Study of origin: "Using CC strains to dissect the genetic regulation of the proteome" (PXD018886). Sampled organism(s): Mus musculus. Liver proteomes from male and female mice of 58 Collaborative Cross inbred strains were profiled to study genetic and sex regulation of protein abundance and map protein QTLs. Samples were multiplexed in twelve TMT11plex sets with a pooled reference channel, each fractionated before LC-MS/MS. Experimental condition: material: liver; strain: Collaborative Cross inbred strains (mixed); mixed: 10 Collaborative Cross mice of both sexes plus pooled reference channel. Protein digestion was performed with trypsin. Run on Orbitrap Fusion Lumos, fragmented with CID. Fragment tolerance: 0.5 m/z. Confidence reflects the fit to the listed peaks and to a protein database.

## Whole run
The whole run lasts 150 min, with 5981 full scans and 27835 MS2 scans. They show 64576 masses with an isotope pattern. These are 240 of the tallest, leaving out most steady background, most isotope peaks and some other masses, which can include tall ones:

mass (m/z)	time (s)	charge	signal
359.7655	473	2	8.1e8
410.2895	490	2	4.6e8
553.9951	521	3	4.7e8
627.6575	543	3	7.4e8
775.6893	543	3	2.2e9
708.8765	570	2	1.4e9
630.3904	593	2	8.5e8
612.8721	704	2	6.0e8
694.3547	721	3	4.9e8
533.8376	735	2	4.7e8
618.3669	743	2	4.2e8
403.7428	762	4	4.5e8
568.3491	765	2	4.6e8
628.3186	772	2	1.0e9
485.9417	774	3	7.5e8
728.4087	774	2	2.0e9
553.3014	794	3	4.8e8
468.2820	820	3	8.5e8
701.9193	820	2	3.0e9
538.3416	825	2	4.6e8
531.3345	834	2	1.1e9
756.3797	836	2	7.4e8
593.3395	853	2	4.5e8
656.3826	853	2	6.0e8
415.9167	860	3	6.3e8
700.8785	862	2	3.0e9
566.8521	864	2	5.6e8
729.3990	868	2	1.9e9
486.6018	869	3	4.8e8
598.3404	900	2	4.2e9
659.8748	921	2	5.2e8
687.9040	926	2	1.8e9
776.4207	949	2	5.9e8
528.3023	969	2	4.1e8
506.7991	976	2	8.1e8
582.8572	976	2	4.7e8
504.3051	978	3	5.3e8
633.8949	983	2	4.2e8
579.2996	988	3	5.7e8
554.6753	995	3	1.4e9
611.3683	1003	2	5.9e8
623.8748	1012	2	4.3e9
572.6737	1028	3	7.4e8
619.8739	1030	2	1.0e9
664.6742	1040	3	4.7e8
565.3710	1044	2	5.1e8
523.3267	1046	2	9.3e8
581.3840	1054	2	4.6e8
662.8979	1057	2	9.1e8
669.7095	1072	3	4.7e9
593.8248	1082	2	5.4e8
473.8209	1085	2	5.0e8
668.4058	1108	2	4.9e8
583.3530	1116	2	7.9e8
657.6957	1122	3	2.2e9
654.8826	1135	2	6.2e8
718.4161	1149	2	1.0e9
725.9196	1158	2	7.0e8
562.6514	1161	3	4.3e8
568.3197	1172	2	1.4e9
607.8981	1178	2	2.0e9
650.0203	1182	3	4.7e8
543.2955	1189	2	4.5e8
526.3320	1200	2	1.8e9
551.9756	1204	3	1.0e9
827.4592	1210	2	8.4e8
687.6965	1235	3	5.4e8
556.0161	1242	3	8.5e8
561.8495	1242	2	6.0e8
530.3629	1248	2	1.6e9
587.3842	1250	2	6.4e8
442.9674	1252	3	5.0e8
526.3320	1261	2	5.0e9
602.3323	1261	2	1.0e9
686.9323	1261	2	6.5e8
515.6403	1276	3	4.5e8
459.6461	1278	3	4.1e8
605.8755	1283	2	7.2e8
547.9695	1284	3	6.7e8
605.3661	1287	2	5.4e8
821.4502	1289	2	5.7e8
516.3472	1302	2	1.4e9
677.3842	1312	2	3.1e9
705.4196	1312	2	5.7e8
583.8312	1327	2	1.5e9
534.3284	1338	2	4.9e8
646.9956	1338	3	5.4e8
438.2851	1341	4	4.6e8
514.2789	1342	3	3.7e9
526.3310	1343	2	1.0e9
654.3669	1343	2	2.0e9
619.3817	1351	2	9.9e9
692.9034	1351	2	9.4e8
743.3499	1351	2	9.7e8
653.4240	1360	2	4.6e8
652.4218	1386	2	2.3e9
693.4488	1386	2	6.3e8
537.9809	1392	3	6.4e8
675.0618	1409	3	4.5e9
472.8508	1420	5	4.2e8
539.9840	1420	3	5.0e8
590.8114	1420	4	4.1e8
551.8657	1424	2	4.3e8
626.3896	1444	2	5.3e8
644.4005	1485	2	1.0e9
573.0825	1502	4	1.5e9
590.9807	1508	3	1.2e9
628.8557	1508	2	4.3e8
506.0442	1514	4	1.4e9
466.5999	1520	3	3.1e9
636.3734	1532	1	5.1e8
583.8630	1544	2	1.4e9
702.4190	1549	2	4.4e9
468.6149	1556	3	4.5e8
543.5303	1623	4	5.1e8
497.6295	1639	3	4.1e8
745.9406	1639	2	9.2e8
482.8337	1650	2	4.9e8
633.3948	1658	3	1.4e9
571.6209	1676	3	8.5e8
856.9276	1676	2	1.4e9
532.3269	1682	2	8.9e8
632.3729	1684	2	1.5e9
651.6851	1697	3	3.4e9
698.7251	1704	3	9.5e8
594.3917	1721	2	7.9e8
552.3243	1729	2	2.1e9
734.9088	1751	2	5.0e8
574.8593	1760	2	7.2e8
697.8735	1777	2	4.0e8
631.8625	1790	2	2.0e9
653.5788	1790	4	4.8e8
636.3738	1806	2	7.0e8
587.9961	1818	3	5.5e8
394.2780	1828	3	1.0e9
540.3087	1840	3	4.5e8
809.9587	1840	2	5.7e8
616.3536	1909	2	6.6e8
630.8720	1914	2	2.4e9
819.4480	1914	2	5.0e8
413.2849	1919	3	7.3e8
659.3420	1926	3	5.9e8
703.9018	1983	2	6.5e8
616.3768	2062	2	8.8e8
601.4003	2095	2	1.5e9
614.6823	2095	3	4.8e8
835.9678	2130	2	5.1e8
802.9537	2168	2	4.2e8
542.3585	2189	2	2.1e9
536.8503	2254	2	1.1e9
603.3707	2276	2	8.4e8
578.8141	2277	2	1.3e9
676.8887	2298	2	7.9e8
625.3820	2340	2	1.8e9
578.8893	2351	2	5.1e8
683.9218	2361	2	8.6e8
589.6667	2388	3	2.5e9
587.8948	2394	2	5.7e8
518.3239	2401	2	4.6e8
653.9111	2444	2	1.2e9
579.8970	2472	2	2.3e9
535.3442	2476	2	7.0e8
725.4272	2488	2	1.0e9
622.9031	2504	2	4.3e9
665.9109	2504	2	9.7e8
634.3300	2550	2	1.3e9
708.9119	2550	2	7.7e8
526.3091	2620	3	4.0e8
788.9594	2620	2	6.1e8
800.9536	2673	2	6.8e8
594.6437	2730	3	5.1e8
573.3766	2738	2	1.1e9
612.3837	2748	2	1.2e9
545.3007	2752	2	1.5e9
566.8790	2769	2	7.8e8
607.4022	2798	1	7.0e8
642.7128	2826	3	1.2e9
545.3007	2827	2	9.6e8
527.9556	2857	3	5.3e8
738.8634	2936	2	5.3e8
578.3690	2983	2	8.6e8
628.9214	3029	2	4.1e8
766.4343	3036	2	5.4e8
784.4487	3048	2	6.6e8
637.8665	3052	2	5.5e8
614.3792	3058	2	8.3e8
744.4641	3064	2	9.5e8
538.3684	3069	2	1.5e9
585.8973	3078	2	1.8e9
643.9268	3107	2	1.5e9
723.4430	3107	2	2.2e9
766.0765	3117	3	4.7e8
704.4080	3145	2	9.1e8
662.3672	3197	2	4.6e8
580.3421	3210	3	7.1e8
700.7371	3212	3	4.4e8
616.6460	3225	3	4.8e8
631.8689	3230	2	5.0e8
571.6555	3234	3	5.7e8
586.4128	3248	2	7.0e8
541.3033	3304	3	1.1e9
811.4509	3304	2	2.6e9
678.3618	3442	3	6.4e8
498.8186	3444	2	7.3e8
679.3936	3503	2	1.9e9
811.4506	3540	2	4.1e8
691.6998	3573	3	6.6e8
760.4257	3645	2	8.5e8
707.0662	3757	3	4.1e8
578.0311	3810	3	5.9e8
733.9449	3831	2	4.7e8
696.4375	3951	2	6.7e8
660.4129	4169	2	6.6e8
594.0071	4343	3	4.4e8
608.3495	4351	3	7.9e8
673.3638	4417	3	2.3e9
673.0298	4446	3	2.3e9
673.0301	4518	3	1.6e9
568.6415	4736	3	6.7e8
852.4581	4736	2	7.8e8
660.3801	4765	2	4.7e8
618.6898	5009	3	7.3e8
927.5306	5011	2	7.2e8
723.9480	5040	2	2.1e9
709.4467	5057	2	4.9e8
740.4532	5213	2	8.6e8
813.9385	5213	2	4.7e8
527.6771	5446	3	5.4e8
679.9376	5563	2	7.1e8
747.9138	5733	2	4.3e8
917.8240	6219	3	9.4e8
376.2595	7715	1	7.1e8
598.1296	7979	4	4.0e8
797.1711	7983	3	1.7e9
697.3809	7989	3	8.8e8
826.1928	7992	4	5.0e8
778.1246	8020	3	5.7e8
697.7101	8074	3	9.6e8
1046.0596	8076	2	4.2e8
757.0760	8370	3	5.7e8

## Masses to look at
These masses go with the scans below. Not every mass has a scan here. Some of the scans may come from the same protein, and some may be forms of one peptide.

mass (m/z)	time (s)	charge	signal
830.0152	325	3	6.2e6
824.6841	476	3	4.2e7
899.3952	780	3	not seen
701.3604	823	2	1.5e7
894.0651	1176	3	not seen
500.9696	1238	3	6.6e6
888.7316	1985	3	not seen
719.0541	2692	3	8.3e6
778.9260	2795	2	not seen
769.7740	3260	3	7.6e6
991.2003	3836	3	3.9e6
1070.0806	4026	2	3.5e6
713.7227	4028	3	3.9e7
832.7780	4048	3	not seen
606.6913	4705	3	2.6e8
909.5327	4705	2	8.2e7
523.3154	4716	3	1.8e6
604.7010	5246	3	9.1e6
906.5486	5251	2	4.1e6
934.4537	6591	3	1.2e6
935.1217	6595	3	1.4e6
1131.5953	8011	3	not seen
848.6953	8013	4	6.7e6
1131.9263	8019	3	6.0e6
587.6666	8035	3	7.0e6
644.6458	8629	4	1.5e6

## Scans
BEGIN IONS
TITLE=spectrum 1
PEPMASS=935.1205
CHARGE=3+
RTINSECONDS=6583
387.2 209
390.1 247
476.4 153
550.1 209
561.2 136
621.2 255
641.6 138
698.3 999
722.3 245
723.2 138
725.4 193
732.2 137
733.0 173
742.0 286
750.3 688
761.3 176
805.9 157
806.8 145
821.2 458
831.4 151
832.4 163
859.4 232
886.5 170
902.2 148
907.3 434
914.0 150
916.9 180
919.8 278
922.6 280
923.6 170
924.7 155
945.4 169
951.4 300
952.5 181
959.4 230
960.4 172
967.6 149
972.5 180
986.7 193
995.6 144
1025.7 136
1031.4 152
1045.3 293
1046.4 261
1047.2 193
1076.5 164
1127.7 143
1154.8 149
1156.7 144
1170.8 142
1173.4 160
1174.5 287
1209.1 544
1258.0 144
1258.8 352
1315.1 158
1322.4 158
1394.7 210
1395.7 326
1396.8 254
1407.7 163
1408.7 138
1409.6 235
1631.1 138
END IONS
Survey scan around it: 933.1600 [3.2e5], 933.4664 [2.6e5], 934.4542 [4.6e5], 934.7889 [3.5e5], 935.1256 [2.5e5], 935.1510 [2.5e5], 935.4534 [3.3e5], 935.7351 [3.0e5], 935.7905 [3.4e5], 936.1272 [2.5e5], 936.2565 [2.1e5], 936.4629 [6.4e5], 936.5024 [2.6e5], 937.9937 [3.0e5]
Top hit: [TMT6plex]-SPFYN[Deamidated]LSDQISFQC[Carbamidomethyl]YDGYVLR selected as M+1
Chance of being right: 0.55
Close rivals: [TMT6plex]-SPFYNLSDQISFQC[Carbamidomethyl]YDGYVLR selected as M+2, probability 0.10; [TMT6plex]-SPFYNLSDQ[Deamidated]ISFQC[Carbamidomethyl]YDGYVLR selected as M+1, probability 0.05; something unlisted, probability 0.30
Fragment matches (best match): 387.2 is y3 +VLR | 550.1 is y4 +Y | 722.3 is y6 +DG | 1045.3 is y8 +C[Carbamidomethyl]Y | 1173.4 is y9 +Q | 1407.7 is y11 +SF | 761.3 is y12++ +I | 561.2 is b3 +[TMT6plex]-SPF | 1395.7 is b10 | 698.3 is b10++ | 742.0 is b11++ +S | 959.4 is b14++ +FQC[Carbamidomethyl] | 1258.0 is b19++ | 733.0 is b11-H2O++ | 723.2 is y6 isotope | 1396.8 is b10 isotope | 1408.7 is y11 isotope

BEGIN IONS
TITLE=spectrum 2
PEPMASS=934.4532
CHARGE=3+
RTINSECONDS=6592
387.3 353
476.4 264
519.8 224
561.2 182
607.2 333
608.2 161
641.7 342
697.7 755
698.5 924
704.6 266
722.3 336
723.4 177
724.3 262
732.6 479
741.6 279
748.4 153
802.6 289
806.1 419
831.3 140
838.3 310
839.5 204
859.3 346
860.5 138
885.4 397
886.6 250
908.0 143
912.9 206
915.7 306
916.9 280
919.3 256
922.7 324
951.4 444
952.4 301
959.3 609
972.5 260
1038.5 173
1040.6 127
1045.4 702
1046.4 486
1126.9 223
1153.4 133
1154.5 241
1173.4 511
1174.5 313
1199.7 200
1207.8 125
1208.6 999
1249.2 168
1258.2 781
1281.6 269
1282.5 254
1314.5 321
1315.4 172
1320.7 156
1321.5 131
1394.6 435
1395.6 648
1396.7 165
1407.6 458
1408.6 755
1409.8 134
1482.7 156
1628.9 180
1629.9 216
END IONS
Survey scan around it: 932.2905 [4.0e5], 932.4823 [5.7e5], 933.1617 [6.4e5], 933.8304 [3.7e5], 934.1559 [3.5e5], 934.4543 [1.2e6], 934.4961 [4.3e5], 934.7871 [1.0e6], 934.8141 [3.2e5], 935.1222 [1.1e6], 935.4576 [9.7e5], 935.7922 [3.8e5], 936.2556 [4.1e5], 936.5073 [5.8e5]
Top hit: [TMT6plex]-SPFYNLSDQISFQC[Carbamidomethyl]YDGYVLR
Chance of being right: 0.99
Fragment matches: 387.3 is y3 +VLR | 607.2 is y5 +GY | 722.3 is y6 +D | 885.4 is y7 +Y | 1045.4 is y8 +C[Carbamidomethyl] | 1173.4 is y9 +Q | 1407.6 is y11 +SF | 704.6 is y11++ | 561.2 is b3 +[TMT6plex]-SPF | 724.3 is b4 +Y | 838.3 is b5 +N | 951.4 is b6 +L | 1038.5 is b7 +S | 519.8 is b7++ | 1153.4 is b8 +D | 1281.6 is b9 +Q | 1394.6 is b10 +I | 697.7 is b10++ | 741.6 is b11++ +S | 959.3 is b14++ +FQC[Carbamidomethyl] | 1040.6 is b15++ +Y | 1126.9 is b17++ +DG | 1207.8 is b18++ +Y | 1314.5 is b20++ +VL | 806.1 is b12-H2O++ | 608.2 is y5 isotope | 723.4 is y6 isotope | 952.4 is b6 isotope | 1046.4 is y8 isotope | 1174.5 is y9 isotope | 1282.5 is b9 isotope

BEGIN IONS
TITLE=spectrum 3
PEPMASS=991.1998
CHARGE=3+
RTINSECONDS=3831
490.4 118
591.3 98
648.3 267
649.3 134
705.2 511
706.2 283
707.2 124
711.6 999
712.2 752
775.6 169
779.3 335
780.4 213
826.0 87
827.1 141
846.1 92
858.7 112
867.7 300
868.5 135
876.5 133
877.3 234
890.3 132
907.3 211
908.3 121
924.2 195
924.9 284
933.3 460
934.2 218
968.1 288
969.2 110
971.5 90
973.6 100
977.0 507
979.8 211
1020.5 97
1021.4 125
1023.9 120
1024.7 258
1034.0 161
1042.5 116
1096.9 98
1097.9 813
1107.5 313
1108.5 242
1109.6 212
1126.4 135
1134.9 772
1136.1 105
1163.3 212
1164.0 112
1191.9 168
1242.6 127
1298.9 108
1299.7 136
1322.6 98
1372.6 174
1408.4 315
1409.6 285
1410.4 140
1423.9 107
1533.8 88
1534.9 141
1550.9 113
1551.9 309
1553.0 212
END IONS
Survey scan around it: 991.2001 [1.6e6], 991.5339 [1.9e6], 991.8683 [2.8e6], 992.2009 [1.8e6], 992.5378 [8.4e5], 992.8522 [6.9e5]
Top hit: [TMT6plex]-MQTDK[TMT6plex]PFDQTTISLQMGTNK[TMT6plex]
Chance of being right: 0.99
Fragment matches: 490.4 is y2 +NK[TMT6plex] | 591.3 is y3 +T | 648.3 is y4 +G | 779.3 is y5 +M | 907.3 is y6 +Q | 1020.5 is y7 +L | 1107.5 is y8 +S | 712.2 is y11++ +TTI | 1550.9 is y12 +Q | 1191.9 is y17++ | 705.2 is b4 | 826.0 is b10++ | 876.5 is b11++ +T | 933.3 is b12++ +I | 1096.9 is b15++ +SLQ | 1298.9 is b19++ | 649.3 is y4 isotope | 706.2 is b4 isotope | 780.4 is y5 isotope | 908.3 is y6 isotope | 1108.5 is y8 isotope

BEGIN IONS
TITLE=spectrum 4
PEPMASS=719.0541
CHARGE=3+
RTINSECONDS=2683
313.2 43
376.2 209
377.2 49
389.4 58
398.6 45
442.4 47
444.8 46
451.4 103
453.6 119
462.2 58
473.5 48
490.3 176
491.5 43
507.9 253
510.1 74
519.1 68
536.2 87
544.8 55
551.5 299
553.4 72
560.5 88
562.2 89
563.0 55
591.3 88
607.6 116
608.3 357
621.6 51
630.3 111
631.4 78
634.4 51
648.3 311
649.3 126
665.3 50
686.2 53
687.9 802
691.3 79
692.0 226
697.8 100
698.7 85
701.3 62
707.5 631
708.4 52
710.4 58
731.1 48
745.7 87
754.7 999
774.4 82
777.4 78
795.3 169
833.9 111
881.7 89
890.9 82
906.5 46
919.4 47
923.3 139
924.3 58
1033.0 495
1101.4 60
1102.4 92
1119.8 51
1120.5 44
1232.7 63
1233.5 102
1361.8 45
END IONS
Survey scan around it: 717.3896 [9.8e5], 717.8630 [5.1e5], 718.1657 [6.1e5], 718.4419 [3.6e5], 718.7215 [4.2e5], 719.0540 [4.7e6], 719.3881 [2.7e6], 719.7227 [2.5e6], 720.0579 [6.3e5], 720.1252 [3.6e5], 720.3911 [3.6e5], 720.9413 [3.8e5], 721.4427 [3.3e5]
Against scan 3, the neutral mass is about 816.44 Da lighter. Shared peaks include scan 3's y2, y3 and y4. Shifted by that mass, divided by the ion's charge: scan 3's b19++ to 890.9 (b14++ here).
Top hit: [TMT6plex]-PFDQTTISLQM[Oxidation]GTNK[TMT6plex]
Chance of being right: 0.99
Fragment matches: 376.2 is y1 +K[TMT6plex] | 490.3 is y2 +N | 591.3 is y3 +T | 648.3 is y4 +G | 795.3 is y5 +M[Oxidation] | 923.3 is y6 +Q | 462.2 is y6++ | 562.2 is y8++ +SL | 919.4 is b6 | 560.5 is b8++ +IS | 1232.7 is b9 +L | 754.7 is b11++ +QM[Oxidation] | 833.9 is b13++ +GT | 890.9 is b14++ +N | 630.3 is y4-H2O | 777.4 is y5-H2O | 507.9 is b7-H2O++ | 551.5 is b8-H2O++ | 608.3 is b9-H2O++ | 881.7 is b14-H2O++ | 377.2 is y1 isotope | 649.3 is y4 isotope | 924.3 is y6 isotope

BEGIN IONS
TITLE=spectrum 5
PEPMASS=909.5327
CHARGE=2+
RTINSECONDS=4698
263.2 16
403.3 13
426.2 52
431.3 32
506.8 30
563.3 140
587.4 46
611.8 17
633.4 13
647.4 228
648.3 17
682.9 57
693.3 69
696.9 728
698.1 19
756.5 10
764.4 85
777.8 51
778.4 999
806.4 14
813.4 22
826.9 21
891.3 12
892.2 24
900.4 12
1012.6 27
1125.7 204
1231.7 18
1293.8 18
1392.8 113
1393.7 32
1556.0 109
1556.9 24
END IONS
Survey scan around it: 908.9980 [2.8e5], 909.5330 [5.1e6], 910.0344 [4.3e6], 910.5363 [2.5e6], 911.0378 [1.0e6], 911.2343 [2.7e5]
Top hit: [TMT6plex]-K[TMT6plex]PEAQLPAVYPF
Chance of being right: 0.99
Fragment matches: 263.2 is y2 +PF | 426.2 is y3 +Y | 693.3 is y6 +PAV | 806.4 is y7 +L | 587.4 is b1 +[TMT6plex]-K[TMT6plex] | 813.4 is b3 +PE | 1012.6 is b5 +AQ | 1125.7 is b6 +L | 563.3 is b6++ | 1293.8 is b8 +PA | 647.4 is b8++ | 1392.8 is b9 +V | 696.9 is b9++ | 1556.0 is b10 +Y | 778.4 is b10++ | 826.9 is b11++ +P | 1393.7 is b9 isotope | 1556.9 is b10 isotope

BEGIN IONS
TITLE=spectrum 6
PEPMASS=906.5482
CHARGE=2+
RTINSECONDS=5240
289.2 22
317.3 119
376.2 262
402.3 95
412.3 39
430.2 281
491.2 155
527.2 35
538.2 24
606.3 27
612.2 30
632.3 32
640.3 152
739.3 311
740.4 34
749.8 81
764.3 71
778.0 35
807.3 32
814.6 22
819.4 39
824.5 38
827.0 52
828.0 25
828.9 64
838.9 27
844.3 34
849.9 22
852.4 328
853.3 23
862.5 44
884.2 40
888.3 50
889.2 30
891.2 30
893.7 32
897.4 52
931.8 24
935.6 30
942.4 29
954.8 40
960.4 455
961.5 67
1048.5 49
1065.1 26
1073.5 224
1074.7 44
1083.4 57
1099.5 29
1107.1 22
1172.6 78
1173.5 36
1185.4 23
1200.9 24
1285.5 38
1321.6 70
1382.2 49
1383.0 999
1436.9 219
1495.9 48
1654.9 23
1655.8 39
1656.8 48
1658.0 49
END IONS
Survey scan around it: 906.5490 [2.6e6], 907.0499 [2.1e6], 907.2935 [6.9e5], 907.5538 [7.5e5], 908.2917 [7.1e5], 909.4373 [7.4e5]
Top hit: [TMT6plex]-SIPIVLPVSADDK[TMT6plex]
Chance of being right: 0.99
Fragment matches: 376.2 is y1 +K[TMT6plex] | 491.2 is y2 +D | 606.3 is y3 +D | 764.3 is y5 +SA | 960.4 is y7 +PV | 1073.5 is y8 +L | 1172.6 is y9 +V | 1383.0 is y11 +PI | 1495.9 is y12 +I | 317.3 is b1 +[TMT6plex]-S | 430.2 is b2 +I | 527.2 is b3 +P | 640.3 is b4 +I | 739.3 is b5 +V | 852.4 is b6 +L | 1048.5 is b8 +PV | 1321.6 is b11 +SAD | 942.4 is y7-H2O | 412.3 is b2-H2O | 289.2 is a1 | 402.3 is a2 | 824.5 is a6 | 740.4 is b5 isotope | 853.3 is b6 isotope | 961.5 is y7 isotope | 1074.7 is y8 isotope | 1173.5 is y9 isotope

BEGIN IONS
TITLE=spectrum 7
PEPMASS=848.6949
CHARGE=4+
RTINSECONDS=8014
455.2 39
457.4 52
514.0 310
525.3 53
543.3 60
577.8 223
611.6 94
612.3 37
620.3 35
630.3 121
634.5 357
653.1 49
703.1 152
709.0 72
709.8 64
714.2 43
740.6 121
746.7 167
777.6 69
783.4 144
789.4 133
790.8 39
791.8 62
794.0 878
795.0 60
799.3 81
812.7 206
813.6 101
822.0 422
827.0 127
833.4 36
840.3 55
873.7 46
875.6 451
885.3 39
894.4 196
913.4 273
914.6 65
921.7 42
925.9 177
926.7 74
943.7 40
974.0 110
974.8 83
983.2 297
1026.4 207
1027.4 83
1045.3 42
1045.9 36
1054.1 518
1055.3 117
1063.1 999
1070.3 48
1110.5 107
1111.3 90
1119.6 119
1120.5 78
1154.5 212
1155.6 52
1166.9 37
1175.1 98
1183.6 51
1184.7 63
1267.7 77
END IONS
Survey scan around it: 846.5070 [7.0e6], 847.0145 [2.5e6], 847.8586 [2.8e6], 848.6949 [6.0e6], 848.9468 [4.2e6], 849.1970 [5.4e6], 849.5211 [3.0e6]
Top hit: [TMT6plex]-ILSSPWLQIC[Carbamidomethyl]NTYPALLDYC[Carbamidomethyl]PGSHK[TMT6plex]
Chance of being right: 0.99
Fragment matches: 794.0 is y12++ | 875.6 is y13++ +Y | 925.9 is y14++ +T | 983.2 is y15++ +N | 1063.1 is y16++ +C[Carbamidomethyl] | 1119.6 is y17++ +I | 746.7 is y17+++ | 1183.6 is y18++ +Q | 789.4 is y18+++ | 543.3 is b3 +[TMT6plex]-ILS | 630.3 is b4 +S | 913.4 is b6 +PW | 1026.4 is b7 +L | 1154.5 is b8 +Q | 1267.7 is b9 +I | 634.5 is b9++ | 822.0 is b12++ +C[Carbamidomethyl]NT | 1054.1 is y16-H2O++ | 1110.5 is y17-H2O++ | 525.3 is b3-H2O | 612.3 is b4-H2O | 894.4 is b13-H2O++ | 914.6 is b6 isotope | 1027.4 is b7 isotope | 1155.6 is b8 isotope

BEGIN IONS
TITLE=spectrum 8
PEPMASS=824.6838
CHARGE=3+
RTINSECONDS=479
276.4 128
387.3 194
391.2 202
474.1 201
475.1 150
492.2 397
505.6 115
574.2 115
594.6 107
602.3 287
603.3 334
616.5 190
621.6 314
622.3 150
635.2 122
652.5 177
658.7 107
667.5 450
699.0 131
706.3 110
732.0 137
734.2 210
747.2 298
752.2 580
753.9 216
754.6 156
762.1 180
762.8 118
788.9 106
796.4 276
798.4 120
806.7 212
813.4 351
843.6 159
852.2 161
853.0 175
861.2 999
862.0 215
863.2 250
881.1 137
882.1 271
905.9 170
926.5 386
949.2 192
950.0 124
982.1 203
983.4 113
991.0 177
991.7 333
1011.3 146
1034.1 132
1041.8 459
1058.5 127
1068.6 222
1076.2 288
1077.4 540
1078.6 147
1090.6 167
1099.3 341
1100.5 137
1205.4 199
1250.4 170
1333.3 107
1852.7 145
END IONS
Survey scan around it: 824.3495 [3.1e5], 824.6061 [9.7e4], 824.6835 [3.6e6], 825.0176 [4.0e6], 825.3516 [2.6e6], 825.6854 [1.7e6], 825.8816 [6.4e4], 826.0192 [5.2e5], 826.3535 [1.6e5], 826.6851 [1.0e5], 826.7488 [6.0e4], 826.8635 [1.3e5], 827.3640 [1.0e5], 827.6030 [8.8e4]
Top hit: [TMT6plex]-QEEMNSQQEEEEMETDTR
Chance of being right: 0.99
Fragment matches: 391.2 is y3 +DTR | 492.2 is y4 +T | 752.2 is y6 +ME | 881.1 is y7 +E | 505.6 is y8++ +E | 635.2 is y10++ +EE | 699.0 is y11++ +Q | 762.8 is y12++ +Q | 806.7 is y13++ +S | 747.2 is b4 | 1076.2 is b7 +NSQ | 1333.3 is b9 +QE | 667.5 is b9++ | 732.0 is b10++ +E | 796.4 is b11++ +E | 926.5 is b13++ +EM | 991.0 is b14++ +E | 1041.8 is b15++ +T | 1099.3 is b16++ +D | 474.1 is y4-H2O | 734.2 is y6-H2O | 1250.4 is y10-H2O | 753.9 is y12-H2O++ | 861.2 is b5 or b12++ | 863.2 is y14++ or y7-H2O

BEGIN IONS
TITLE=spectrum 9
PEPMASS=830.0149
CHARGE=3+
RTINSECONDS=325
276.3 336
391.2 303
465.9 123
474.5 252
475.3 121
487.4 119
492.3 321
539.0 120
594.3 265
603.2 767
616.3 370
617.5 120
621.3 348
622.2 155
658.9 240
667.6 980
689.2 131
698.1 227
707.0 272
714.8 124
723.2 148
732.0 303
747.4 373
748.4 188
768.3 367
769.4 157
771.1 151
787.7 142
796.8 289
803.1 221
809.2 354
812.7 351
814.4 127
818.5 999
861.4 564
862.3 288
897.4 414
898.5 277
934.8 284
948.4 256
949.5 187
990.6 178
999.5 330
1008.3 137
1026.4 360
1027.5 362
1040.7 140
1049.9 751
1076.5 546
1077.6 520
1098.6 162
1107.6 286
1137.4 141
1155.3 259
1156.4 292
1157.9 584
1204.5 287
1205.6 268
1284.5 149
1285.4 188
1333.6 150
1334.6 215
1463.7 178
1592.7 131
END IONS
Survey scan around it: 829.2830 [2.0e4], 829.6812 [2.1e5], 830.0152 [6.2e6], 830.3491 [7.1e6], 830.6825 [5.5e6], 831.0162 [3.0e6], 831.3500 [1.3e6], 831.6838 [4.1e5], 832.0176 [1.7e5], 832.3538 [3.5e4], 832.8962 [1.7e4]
Compared with scan 8, the neutral mass is about 15.99 Da heavier. Recurring here: scan 8's b4, b7, b9, b9++, b10++, b11++, y3 and y4. Moved by the same mass, divided by the ion's charge: scan 8's b13++ to 934.8, b15++ to 1049.9, y6 to 768.3, y7 to 897.4, y11++ to 707.0.
Top hit: [TMT6plex]-QEEMNSQQEEEEM[Oxidation]ETDTR
Chance of being right: 0.99
Fragment matches: 276.3 is y2 +TR | 391.2 is y3 +D | 492.3 is y4 +T | 621.3 is y5 +E | 768.3 is y6 +M[Oxidation] | 897.4 is y7 +E | 1026.4 is y8 +E | 1155.3 is y9 +E | 1284.5 is y10 +E | 707.0 is y11++ +Q | 771.1 is y12++ +Q | 814.4 is y13++ +S | 487.4 is b2 +[TMT6plex]-QE | 616.3 is b3 +E | 747.4 is b4 +M | 861.4 is b5 +N | 948.4 is b6 +S | 1076.5 is b7 +Q | 1204.5 is b8 +Q | 1333.6 is b9 +E | 667.6 is b9++ | 732.0 is b10++ +E | 796.8 is b11++ +E | 934.8 is b13++ +EM[Oxidation] | 1049.9 is b15++ +ET | 1157.9 is b17++ +DT | 1008.3 is y8-H2O | 1137.4 is y9-H2O | 1040.7 is b15-H2O++ | 622.2 is y5 isotope | 748.4 is b4 isotope | 769.4 is y6 isotope | 862.3 is b5 isotope | 898.5 is y7 isotope | 949.5 is b6 isotope | 1205.6 is b8 isotope

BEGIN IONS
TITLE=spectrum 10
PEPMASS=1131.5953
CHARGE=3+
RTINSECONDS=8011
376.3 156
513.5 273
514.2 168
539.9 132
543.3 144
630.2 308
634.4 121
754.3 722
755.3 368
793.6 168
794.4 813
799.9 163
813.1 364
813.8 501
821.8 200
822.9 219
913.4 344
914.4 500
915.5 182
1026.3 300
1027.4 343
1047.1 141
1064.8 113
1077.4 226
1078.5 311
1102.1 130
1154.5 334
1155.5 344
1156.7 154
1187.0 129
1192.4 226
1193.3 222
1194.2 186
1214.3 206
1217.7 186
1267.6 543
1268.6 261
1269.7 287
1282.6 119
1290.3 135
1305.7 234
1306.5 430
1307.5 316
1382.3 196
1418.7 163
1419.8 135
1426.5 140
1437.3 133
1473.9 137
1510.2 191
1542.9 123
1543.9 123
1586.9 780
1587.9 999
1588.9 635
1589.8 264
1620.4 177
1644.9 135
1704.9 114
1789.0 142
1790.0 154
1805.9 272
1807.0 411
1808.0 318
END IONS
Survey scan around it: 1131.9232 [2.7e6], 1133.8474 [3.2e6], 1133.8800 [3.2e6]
Top hit: [TMT6plex]-ILSSPWLQIC[Carbamidomethyl]NTYPALLDYC[Carbamidomethyl]PGSHK[TMT6plex] selected as M+1
Chance of being right: 0.95
Fragment matches: 376.3 is y1 +K[TMT6plex] | 754.3 is y5 | 914.4 is y6 +C[Carbamidomethyl] | 1077.4 is y7 +Y | 1192.4 is y8 +D | 1305.7 is y9 +L | 1418.7 is y10 +L | 793.6 is y12++ +PA | 543.3 is b3 +[TMT6plex]-ILS | 630.2 is b4 +S | 913.4 is b6 +PW | 1026.3 is b7 +L | 1154.5 is b8 +Q | 1267.6 is b9 +I | 634.4 is b9++ | 821.8 is b12++ +C[Carbamidomethyl]NT | 1805.9 is b13 +Y | 813.1 is b12-H2O++ | 755.3 is y5 isotope | 915.5 is y6 isotope | 1268.6 is b9 isotope | 1419.8 is y10 isotope

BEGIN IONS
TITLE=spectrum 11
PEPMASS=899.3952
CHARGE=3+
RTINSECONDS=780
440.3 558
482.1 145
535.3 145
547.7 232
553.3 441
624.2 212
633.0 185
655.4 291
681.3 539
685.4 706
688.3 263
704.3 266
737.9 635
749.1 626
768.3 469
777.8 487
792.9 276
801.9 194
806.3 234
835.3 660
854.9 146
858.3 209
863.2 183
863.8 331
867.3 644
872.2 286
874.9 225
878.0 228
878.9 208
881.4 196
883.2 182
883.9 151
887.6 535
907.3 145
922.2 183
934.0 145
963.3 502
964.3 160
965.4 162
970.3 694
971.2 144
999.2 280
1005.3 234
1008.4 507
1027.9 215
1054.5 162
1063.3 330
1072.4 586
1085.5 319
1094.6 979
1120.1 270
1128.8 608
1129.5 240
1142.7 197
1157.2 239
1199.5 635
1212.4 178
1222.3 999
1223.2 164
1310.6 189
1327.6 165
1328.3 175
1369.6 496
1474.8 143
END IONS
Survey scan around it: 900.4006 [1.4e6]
Top hit: [TMT6plex]-M[Oxidation]QAQMQMQM[Oxidation]QGGDSDSGALGQHV
Chance of being right: 0.55
Close rivals: [TMT6plex]-MQAQM[Oxidation]QMQM[Oxidation]QGGDSDSGALGQHV, probability 0.40
Fragment matches (best match): 440.3 is y4 | 553.3 is y5 +L | 624.2 is y6 +A | 681.3 is y7 +G | 768.3 is y8 +S | 883.2 is y9 +D | 970.3 is y10 +S | 1085.5 is y11 +D | 1199.5 is y13 +GG | 1327.6 is y14 +Q | 737.9 is y15++ +M[Oxidation] | 801.9 is y16++ +Q | 867.3 is y17++ +M | 704.3 is b4 | 835.3 is b5 +M | 963.3 is b6 +Q | 1094.6 is b7 +M | 1222.3 is b8 +Q | 1369.6 is b9 +M[Oxidation] | 777.8 is b11++ +QG | 806.3 is b12++ +G | 863.8 is b13++ +D | 907.3 is b14++ +S | 1008.4 is b16++ +DS | 1072.4 is b18++ +GA | 1128.8 is b19++ +L | 535.3 is y5-H2O | 655.4 is y14-H2O++ | 792.9 is y16-H2O++ | 854.9 is b13-H2O++ | 1027.9 is b17-H2O++ | 1120.1 is b19-H2O++ | 964.3 is b6 isotope | 971.2 is y10 isotope | 1223.2 is b8 isotope

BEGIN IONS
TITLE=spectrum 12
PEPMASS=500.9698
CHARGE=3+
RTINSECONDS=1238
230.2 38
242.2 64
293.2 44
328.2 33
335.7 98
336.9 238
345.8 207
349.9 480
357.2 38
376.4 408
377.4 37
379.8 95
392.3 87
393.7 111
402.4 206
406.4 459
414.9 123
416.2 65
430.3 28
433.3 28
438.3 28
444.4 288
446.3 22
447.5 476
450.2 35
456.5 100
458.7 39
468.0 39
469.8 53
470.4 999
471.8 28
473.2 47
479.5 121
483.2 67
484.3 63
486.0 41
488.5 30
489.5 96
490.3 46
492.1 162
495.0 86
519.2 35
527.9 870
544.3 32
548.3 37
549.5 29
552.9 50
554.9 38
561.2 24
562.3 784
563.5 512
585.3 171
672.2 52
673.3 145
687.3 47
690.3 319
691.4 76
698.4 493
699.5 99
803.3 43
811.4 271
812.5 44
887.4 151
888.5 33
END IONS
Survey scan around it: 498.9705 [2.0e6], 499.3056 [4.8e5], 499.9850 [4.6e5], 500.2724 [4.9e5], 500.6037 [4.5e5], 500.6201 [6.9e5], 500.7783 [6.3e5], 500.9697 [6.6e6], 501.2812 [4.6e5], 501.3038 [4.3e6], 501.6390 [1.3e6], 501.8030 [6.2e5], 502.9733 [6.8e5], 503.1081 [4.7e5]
Top hit: [TMT6plex]-HAFILQDAK[TMT6plex]
Chance of being right: 0.99
Fragment matches: 376.4 is y1 +K[TMT6plex] | 562.3 is y3 +DA | 690.3 is y4 +Q | 345.8 is y4++ | 402.4 is y5++ +L | 458.7 is y6++ +I | 438.3 is b2 +[TMT6plex]-HA | 585.3 is b3 +F | 698.4 is b4 +I | 349.9 is b4++ | 811.4 is b5 +L | 406.4 is b5++ | 470.4 is b6++ +Q | 527.9 is b7++ +D | 544.3 is y3-H2O | 673.3 is y4-NH3 | 336.9 is y4-H2O++ | 495.0 is parent-H2O+++ | 377.4 is y1 isotope | 691.4 is y4 isotope | 699.5 is b4 isotope | 812.5 is b5 isotope

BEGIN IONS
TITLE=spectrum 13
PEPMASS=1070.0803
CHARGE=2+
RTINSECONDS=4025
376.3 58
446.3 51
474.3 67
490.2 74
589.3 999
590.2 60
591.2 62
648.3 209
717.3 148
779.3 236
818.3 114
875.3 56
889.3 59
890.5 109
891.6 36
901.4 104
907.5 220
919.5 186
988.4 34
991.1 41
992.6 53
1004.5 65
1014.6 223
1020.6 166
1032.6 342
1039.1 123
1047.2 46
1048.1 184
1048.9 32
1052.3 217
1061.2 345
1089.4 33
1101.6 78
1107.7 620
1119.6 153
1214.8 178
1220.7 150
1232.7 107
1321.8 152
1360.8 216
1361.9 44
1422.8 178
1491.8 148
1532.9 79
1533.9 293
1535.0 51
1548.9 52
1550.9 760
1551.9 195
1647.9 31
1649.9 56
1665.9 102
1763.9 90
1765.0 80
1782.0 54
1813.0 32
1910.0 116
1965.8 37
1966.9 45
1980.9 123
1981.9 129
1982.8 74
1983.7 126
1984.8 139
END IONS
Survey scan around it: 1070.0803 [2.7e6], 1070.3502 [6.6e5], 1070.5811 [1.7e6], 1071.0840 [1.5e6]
Relative to scan 4, the neutral mass is about 15.99 Da lighter. The peaks in common include scan 4's b6, b9, y1, y2 and y4. Moved by the same mass: that scan's y5 to 779.3, y6 to 907.5.
Top hit: [TMT6plex]-PFDQTTISLQMGTNK[TMT6plex]
Chance of being right: 0.99
Fragment matches: 376.3 is y1 +K[TMT6plex] | 490.2 is y2 +N | 648.3 is y4 +GT | 779.3 is y5 +M | 907.5 is y6 +Q | 1020.6 is y7 +L | 1107.7 is y8 +S | 1220.7 is y9 +I | 1321.8 is y10 +T | 1422.8 is y11 +T | 1550.9 is y12 +Q | 1665.9 is y13 +D | 1813.0 is y14 +F | 474.3 is b2 +[TMT6plex]-PF | 589.3 is b3 +D | 717.3 is b4 +Q | 818.3 is b5 +T | 919.5 is b6 +T | 1032.6 is b7 +I | 1119.6 is b8 +S | 1232.7 is b9 +L | 1360.8 is b10 +Q | 1491.8 is b11 +M | 1548.9 is b12 +G | 1649.9 is b13 +T | 1763.9 is b14 +N | 890.5 is y6-NH3 | 1532.9 is y12-H2O | 1533.9 is y12-NH3 | 1647.9 is y13-H2O | 901.4 is b6-H2O | 1014.6 is b7-H2O | 1101.6 is b8-H2O | 1214.8 is b9-H2O | 446.3 is a2 | 1061.2 is parent-H2O++ | 590.2 is b3 isotope | 1361.9 is b10 isotope | 1535.0 is y12-NH3 isotope | 1551.9 is y12 isotope | 1765.0 is b14 isotope

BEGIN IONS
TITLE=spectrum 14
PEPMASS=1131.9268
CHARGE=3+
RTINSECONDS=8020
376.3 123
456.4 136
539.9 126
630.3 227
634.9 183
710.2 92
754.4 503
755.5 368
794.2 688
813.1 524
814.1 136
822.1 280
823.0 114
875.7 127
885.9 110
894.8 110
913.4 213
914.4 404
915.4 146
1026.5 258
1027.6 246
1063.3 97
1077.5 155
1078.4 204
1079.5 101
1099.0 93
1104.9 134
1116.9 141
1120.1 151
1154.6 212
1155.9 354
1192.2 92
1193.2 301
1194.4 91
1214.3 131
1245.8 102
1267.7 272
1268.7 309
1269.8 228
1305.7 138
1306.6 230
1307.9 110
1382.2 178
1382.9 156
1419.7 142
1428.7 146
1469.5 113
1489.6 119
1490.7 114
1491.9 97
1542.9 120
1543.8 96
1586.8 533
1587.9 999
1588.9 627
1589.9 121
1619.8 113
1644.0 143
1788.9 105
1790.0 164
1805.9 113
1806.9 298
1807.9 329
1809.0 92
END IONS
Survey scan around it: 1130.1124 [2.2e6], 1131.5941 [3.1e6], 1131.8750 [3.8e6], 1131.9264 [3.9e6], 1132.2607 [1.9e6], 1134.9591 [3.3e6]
Top hit: [TMT6plex]-ILSSPWLQIC[Carbamidomethyl]NTYPALLDYC[Carbamidomethyl]PGSHK[TMT6plex] selected as M+2
Chance of being right: 0.45
Close rivals: [TMT6plex]-ILSSPWLQIC[Carbamidomethyl]N[Deamidated]TYPALLDYC[Carbamidomethyl]PGSHK[TMT6plex] selected as M+1, probability 0.45; [TMT6plex]-ILSSPWLQ[Deamidated]IC[Carbamidomethyl]NTYPALLDYC[Carbamidomethyl]PGSHK[TMT6plex] selected as M+1, probability 0.10
Fragment matches (best match): 376.3 is y1 +K[TMT6plex] | 754.4 is y5 | 914.4 is y6 +C[Carbamidomethyl] | 1077.5 is y7 +Y | 1305.7 is y9 +LD | 1489.6 is y11 +AL | 1586.8 is y12 +P | 794.2 is y12++ | 875.7 is y13++ +Y | 1063.3 is y16++ +C[Carbamidomethyl]NT | 630.3 is b4 | 913.4 is b6 +PW | 1026.5 is b7 +L | 1154.6 is b8 +Q | 1267.7 is b9 +I | 822.1 is b12++ +C[Carbamidomethyl]NT | 1805.9 is b13 +Y | 813.1 is b12-H2O++ | 915.4 is y6 isotope | 1490.7 is y11 isotope

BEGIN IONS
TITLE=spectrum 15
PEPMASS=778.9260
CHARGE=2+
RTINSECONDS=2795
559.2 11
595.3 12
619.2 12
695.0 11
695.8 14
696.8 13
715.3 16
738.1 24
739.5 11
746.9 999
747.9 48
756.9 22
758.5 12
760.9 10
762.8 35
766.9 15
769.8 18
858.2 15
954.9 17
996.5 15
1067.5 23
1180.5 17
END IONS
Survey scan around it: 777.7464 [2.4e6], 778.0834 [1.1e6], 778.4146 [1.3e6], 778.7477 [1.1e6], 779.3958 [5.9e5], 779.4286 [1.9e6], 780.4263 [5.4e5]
Top hit: [TMT6plex]-M[Oxidation]IAGANFYIVGR
Chance of being right: 0.90
Fragment matches: 1067.5 is y10

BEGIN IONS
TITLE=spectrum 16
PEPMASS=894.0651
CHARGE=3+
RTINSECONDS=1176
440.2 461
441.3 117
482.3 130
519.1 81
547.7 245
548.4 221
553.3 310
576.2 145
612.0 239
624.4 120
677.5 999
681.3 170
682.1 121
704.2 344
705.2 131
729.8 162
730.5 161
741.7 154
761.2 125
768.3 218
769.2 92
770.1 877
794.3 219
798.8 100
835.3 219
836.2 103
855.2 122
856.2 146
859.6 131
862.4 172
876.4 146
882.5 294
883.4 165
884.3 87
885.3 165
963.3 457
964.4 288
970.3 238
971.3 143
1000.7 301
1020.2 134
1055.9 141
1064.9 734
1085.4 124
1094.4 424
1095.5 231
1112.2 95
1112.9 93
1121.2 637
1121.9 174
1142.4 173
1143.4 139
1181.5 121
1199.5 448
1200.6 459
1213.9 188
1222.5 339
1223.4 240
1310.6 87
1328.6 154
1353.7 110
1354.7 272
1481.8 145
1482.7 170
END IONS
Top hit: [TMT6plex]-M[Oxidation]QAQMQMQMQGGDSDSGALGQHV
Chance of being right: 0.95
Fragment matches: 440.2 is y4 | 553.3 is y5 +L | 681.3 is y7 +GA | 768.3 is y8 +S | 883.4 is y9 +D | 970.3 is y10 +S | 1085.4 is y11 +D | 1142.4 is y12 +G | 1199.5 is y13 +G | 729.8 is y15++ +MQ | 794.3 is y16++ +Q | 859.6 is y17++ +M | 576.2 is b3 +[TMT6plex]-M[Oxidation]QA | 704.2 is b4 +Q | 835.3 is b5 +M | 963.3 is b6 +Q | 1094.4 is b7 +M | 1222.5 is b8 +Q | 770.1 is b11++ +MQG | 798.8 is b12++ +G | 1000.7 is b16++ | 1064.9 is b18++ +GA | 1121.2 is b19++ +L | 1213.9 is b21++ +GQ | 441.3 is y4 isotope | 705.2 is b4 isotope | 769.2 is y8 isotope | 836.2 is b5 isotope | 884.3 is y9 isotope | 964.4 is b6 isotope | 971.3 is y10 isotope | 1095.5 is b7 isotope | 1143.4 is y12 isotope | 1223.4 is b8 isotope

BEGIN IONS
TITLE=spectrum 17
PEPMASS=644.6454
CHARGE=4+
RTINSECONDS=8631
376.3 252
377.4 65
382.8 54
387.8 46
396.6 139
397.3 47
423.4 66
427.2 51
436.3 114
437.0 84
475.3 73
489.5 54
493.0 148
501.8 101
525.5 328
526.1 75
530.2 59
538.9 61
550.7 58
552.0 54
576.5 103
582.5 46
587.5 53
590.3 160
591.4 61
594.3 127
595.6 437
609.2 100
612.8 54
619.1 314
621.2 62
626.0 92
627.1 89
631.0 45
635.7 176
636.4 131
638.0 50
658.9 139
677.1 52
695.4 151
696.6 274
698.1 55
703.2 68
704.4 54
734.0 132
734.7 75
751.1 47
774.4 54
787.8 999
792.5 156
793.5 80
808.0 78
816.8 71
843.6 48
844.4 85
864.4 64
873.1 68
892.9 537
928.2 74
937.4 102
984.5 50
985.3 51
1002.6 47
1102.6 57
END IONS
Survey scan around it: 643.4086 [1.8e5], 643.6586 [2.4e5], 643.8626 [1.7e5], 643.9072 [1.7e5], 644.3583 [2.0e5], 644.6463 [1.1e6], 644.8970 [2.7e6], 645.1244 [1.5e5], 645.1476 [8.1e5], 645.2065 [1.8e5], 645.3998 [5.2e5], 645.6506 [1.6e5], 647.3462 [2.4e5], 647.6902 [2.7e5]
Top hit: [TMT6plex]-LPPGPTPLPIIGNILQIDVK[TMT6plex] + a sodium ion in place of a proton (+21.982 Da) (site open)
Chance of being right: 0.40
Close rivals: something unlisted, probability 0.60
Fragment matches: 376.3 is y1 +K[TMT6plex] | 475.3 is y2 +V | 626.0 is y9++ | 787.8 is y12++ +PII | 844.4 is y13++ +L | 892.9 is y14++ +P | 594.3 is b4 | 792.5 is b6 +PT | 1002.6 is b8 +PL | 501.8 is b8++ | 377.4 is y1 isotope | 793.5 is b6 isotope

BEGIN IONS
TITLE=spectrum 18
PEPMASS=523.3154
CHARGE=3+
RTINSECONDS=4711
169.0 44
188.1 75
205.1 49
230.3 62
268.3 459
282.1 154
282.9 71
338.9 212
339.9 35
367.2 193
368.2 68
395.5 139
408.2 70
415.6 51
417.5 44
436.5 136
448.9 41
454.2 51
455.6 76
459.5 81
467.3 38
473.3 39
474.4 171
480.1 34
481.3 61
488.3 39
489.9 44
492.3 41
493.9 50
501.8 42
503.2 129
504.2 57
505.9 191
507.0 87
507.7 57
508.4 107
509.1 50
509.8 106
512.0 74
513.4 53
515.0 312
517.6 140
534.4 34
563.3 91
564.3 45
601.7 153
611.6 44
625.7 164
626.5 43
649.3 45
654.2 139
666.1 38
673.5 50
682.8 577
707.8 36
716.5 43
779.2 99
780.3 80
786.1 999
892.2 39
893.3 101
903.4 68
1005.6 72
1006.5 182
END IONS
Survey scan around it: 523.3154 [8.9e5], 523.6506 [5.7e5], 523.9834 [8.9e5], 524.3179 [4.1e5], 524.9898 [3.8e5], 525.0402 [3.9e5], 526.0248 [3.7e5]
Top hit: [TMT6plex]-HPVLLLHPLGGW
Chance of being right: 0.99
Fragment matches: 205.1 is y1 +W | 666.1 is y6 | 779.2 is y7 +L | 1005.6 is y9 +LL | 503.2 is y9++ | 601.7 is y11++ +PV | 367.2 is b1 +[TMT6plex]-H | 563.3 is b3 +PV | 282.1 is b3++ | 338.9 is b4++ +L | 395.5 is b5++ +L | 625.7 is b9++ | 654.2 is b10++ +G | 436.5 is b10+++ | 682.8 is b11++ +G | 517.6 is parent-H2O+++ | 368.2 is b1 isotope | 564.3 is b3 isotope

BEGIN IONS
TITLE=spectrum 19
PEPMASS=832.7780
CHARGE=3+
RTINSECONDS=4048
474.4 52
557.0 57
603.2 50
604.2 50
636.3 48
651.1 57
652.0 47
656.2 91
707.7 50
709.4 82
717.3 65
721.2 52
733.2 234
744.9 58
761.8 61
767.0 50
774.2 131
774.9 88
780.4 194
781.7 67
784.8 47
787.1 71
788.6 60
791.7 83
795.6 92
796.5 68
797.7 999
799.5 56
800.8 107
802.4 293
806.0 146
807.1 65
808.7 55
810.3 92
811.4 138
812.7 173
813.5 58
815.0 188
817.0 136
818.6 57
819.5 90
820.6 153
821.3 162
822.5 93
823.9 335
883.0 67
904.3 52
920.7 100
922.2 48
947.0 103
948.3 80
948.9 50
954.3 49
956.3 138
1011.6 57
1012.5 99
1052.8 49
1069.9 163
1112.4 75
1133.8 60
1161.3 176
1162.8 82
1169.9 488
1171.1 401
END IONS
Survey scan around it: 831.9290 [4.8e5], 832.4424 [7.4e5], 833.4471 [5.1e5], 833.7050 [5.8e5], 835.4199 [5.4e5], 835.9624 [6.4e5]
Top hit: [TMT6plex]-QNIAYEYLC[Carbamidomethyl]HLEEAK[TMT6plex]R selected as M+1
Chance of being right: 0.98
Fragment matches: 636.3 is y8++ | 920.7 is y12++ | 956.3 is y13++ +A | 1012.5 is y14++ +I | 1069.9 is y15++ +N | 656.2 is b4 | 819.5 is b5 +Y | 1161.3 is b15++ | 802.4 is b5-NH3 | 774.9 is y10++ or b15+++ | 947.0 is b13++ or y13-H2O++

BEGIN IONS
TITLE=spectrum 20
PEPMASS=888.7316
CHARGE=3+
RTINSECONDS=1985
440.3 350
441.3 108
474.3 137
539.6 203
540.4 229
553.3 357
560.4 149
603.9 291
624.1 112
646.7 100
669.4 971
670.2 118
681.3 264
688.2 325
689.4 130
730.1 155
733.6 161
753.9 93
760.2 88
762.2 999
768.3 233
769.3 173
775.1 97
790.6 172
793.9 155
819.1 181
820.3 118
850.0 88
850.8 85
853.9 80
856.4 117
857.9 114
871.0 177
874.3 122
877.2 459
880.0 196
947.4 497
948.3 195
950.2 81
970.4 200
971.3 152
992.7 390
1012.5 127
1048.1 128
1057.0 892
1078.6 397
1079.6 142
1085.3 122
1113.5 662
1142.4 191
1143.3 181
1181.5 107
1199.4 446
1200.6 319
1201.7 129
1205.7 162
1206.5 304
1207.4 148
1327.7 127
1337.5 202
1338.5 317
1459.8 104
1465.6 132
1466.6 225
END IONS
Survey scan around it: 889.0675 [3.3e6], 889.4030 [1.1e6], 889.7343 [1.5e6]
Against scan 16, the neutral mass is about 16.00 Da lighter. Recurring here: scan 16's y5, y7, y8, y10, y11, y12, y13 and y16++. Moved by the same mass: that scan's b3 to 560.4, b4 to 688.2, b6 to 947.4, b7 to 1078.6, b8 to 1206.5.
Top hit: [TMT6plex]-MQAQMQMQMQGGDSDSGALGQHV
Chance of being right: 0.99
Fragment matches: 440.3 is y4 | 553.3 is y5 +L | 624.1 is y6 +A | 681.3 is y7 +G | 768.3 is y8 +S | 970.4 is y10 +SD | 1085.3 is y11 +D | 1142.4 is y12 +G | 1199.4 is y13 +G | 793.9 is y16++ +QMQ | 560.4 is b3 +[TMT6plex]-MQA | 688.2 is b4 +Q | 947.4 is b6 +MQ | 1078.6 is b7 +M | 1206.5 is b8 +Q | 1337.5 is b9 +M | 669.4 is b9++ | 1465.6 is b10 +Q | 762.2 is b11++ +G | 790.6 is b12++ +G | 992.7 is b16++ | 1113.5 is b19++ +GAL | 1205.7 is b21++ +GQ | 1181.5 is y13-H2O | 441.3 is y4 isotope | 689.4 is b4 isotope | 948.3 is b6 isotope | 971.3 is y10 isotope | 1079.6 is b7 isotope | 1200.6 is y13 isotope | 1207.4 is b8 isotope

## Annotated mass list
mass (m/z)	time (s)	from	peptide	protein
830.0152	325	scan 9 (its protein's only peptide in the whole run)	[TMT6plex]-QEEMNSQQEEEEM[Oxidation]ETDTR	Sf3b2 (rests on one peptide)
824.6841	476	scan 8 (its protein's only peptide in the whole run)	[TMT6plex]-QEEMNSQQEEEEMETDTR	Sf3b2 (rests on one peptide)
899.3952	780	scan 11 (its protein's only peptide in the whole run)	[TMT6plex]-M[Oxidation]QAQMQMQM[Oxidation]QGGDSDSGALGQHV (site uncertain)	Septin2 (rests on one peptide)
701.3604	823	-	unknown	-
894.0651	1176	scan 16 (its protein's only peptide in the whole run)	[TMT6plex]-M[Oxidation]QAQMQMQMQGGDSDSGALGQHV	Septin2 (rests on one peptide)
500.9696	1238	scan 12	[TMT6plex]-HAFILQDAK[TMT6plex]	Complement C2 (B8JJN0)
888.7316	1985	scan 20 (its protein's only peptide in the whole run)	[TMT6plex]-MQAQMQMQMQGGDSDSGALGQHV	Septin2 (rests on one peptide)
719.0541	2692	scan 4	[TMT6plex]-PFDQTTISLQM[Oxidation]GTNK[TMT6plex]	Cnn3
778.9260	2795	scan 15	[TMT6plex]-M[Oxidation]IAGANFYIVGR	Papss2
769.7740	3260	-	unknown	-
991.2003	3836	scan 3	[TMT6plex]-MQTDK[TMT6plex]PFDQTTISLQMGTNK[TMT6plex]	Cnn3
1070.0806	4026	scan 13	[TMT6plex]-PFDQTTISLQMGTNK[TMT6plex]	Cnn3
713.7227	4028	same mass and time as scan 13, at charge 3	[TMT6plex]-PFDQTTISLQMGTNK[TMT6plex]	Cnn3
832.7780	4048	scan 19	[TMT6plex]-QNIAYEYLC[Carbamidomethyl]HLEEAK[TMT6plex]R selected as M+1	Iqgap2
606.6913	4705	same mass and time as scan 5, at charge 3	[TMT6plex]-K[TMT6plex]PEAQLPAVYPF	Iqgap2
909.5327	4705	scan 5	[TMT6plex]-K[TMT6plex]PEAQLPAVYPF	Iqgap2
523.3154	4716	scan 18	[TMT6plex]-HPVLLLHPLGGW	Papss2
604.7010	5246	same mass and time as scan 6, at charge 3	[TMT6plex]-SIPIVLPVSADDK[TMT6plex]	Papss2
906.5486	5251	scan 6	[TMT6plex]-SIPIVLPVSADDK[TMT6plex]	Papss2
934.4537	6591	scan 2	[TMT6plex]-SPFYNLSDQISFQC[Carbamidomethyl]YDGYVLR	Complement C2 (B8JJN0)
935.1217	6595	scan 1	[TMT6plex]-SPFYN[Deamidated]LSDQISFQC[Carbamidomethyl]YDGYVLR selected as M+1 (uncertain)	Complement C2 (B8JJN0), if the peptide is right
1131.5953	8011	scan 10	[TMT6plex]-ILSSPWLQIC[Carbamidomethyl]NTYPALLDYC[Carbamidomethyl]PGSHK[TMT6plex] selected as M+1	Cyp2c37
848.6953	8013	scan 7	[TMT6plex]-ILSSPWLQIC[Carbamidomethyl]NTYPALLDYC[Carbamidomethyl]PGSHK[TMT6plex]	Cyp2c37
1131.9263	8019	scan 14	[TMT6plex]-ILSSPWLQIC[Carbamidomethyl]NTYPALLDYC[Carbamidomethyl]PGSHK[TMT6plex] selected as M+2 (uncertain)	Cyp2c37
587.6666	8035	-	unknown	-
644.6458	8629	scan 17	[TMT6plex]-LPPGPTPLPIIGNILQIDVK[TMT6plex] with a sodium ion in place of a proton (+21.982 Da); the site is not settled (only a guess)	Cyp2c37 (or a close relative), if the peptide is right

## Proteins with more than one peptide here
- Scans 2 and 12: 2 peptides of Complement C2 (Gm20547, B8JJN0). These scans cover residues 289-297 and 630-650 of its 1276 residues. Scan 1 may belong here too.
- Scans 3, 4 and 13: 2 peptides of Calponin-3 (Cnn3, Q9DAW9). These scans cover residues 193-212 of its 330 residues.
- Scans 5 and 19: 2 peptides of Ras GTPase-activating-like protein IQGAP2 (Iqgap2, Q3UQ44). These scans cover residues 34-49 and 328-339 of its 1575 residues.
- Scans 6, 15 and 18: 3 peptides of Bifunctional 3'-phosphoadenosine 5'-phosphosulfate synthase 2 (Papss2, O88428). These scans cover residues 301-313, 442-453 and 507-518 of its 621 residues.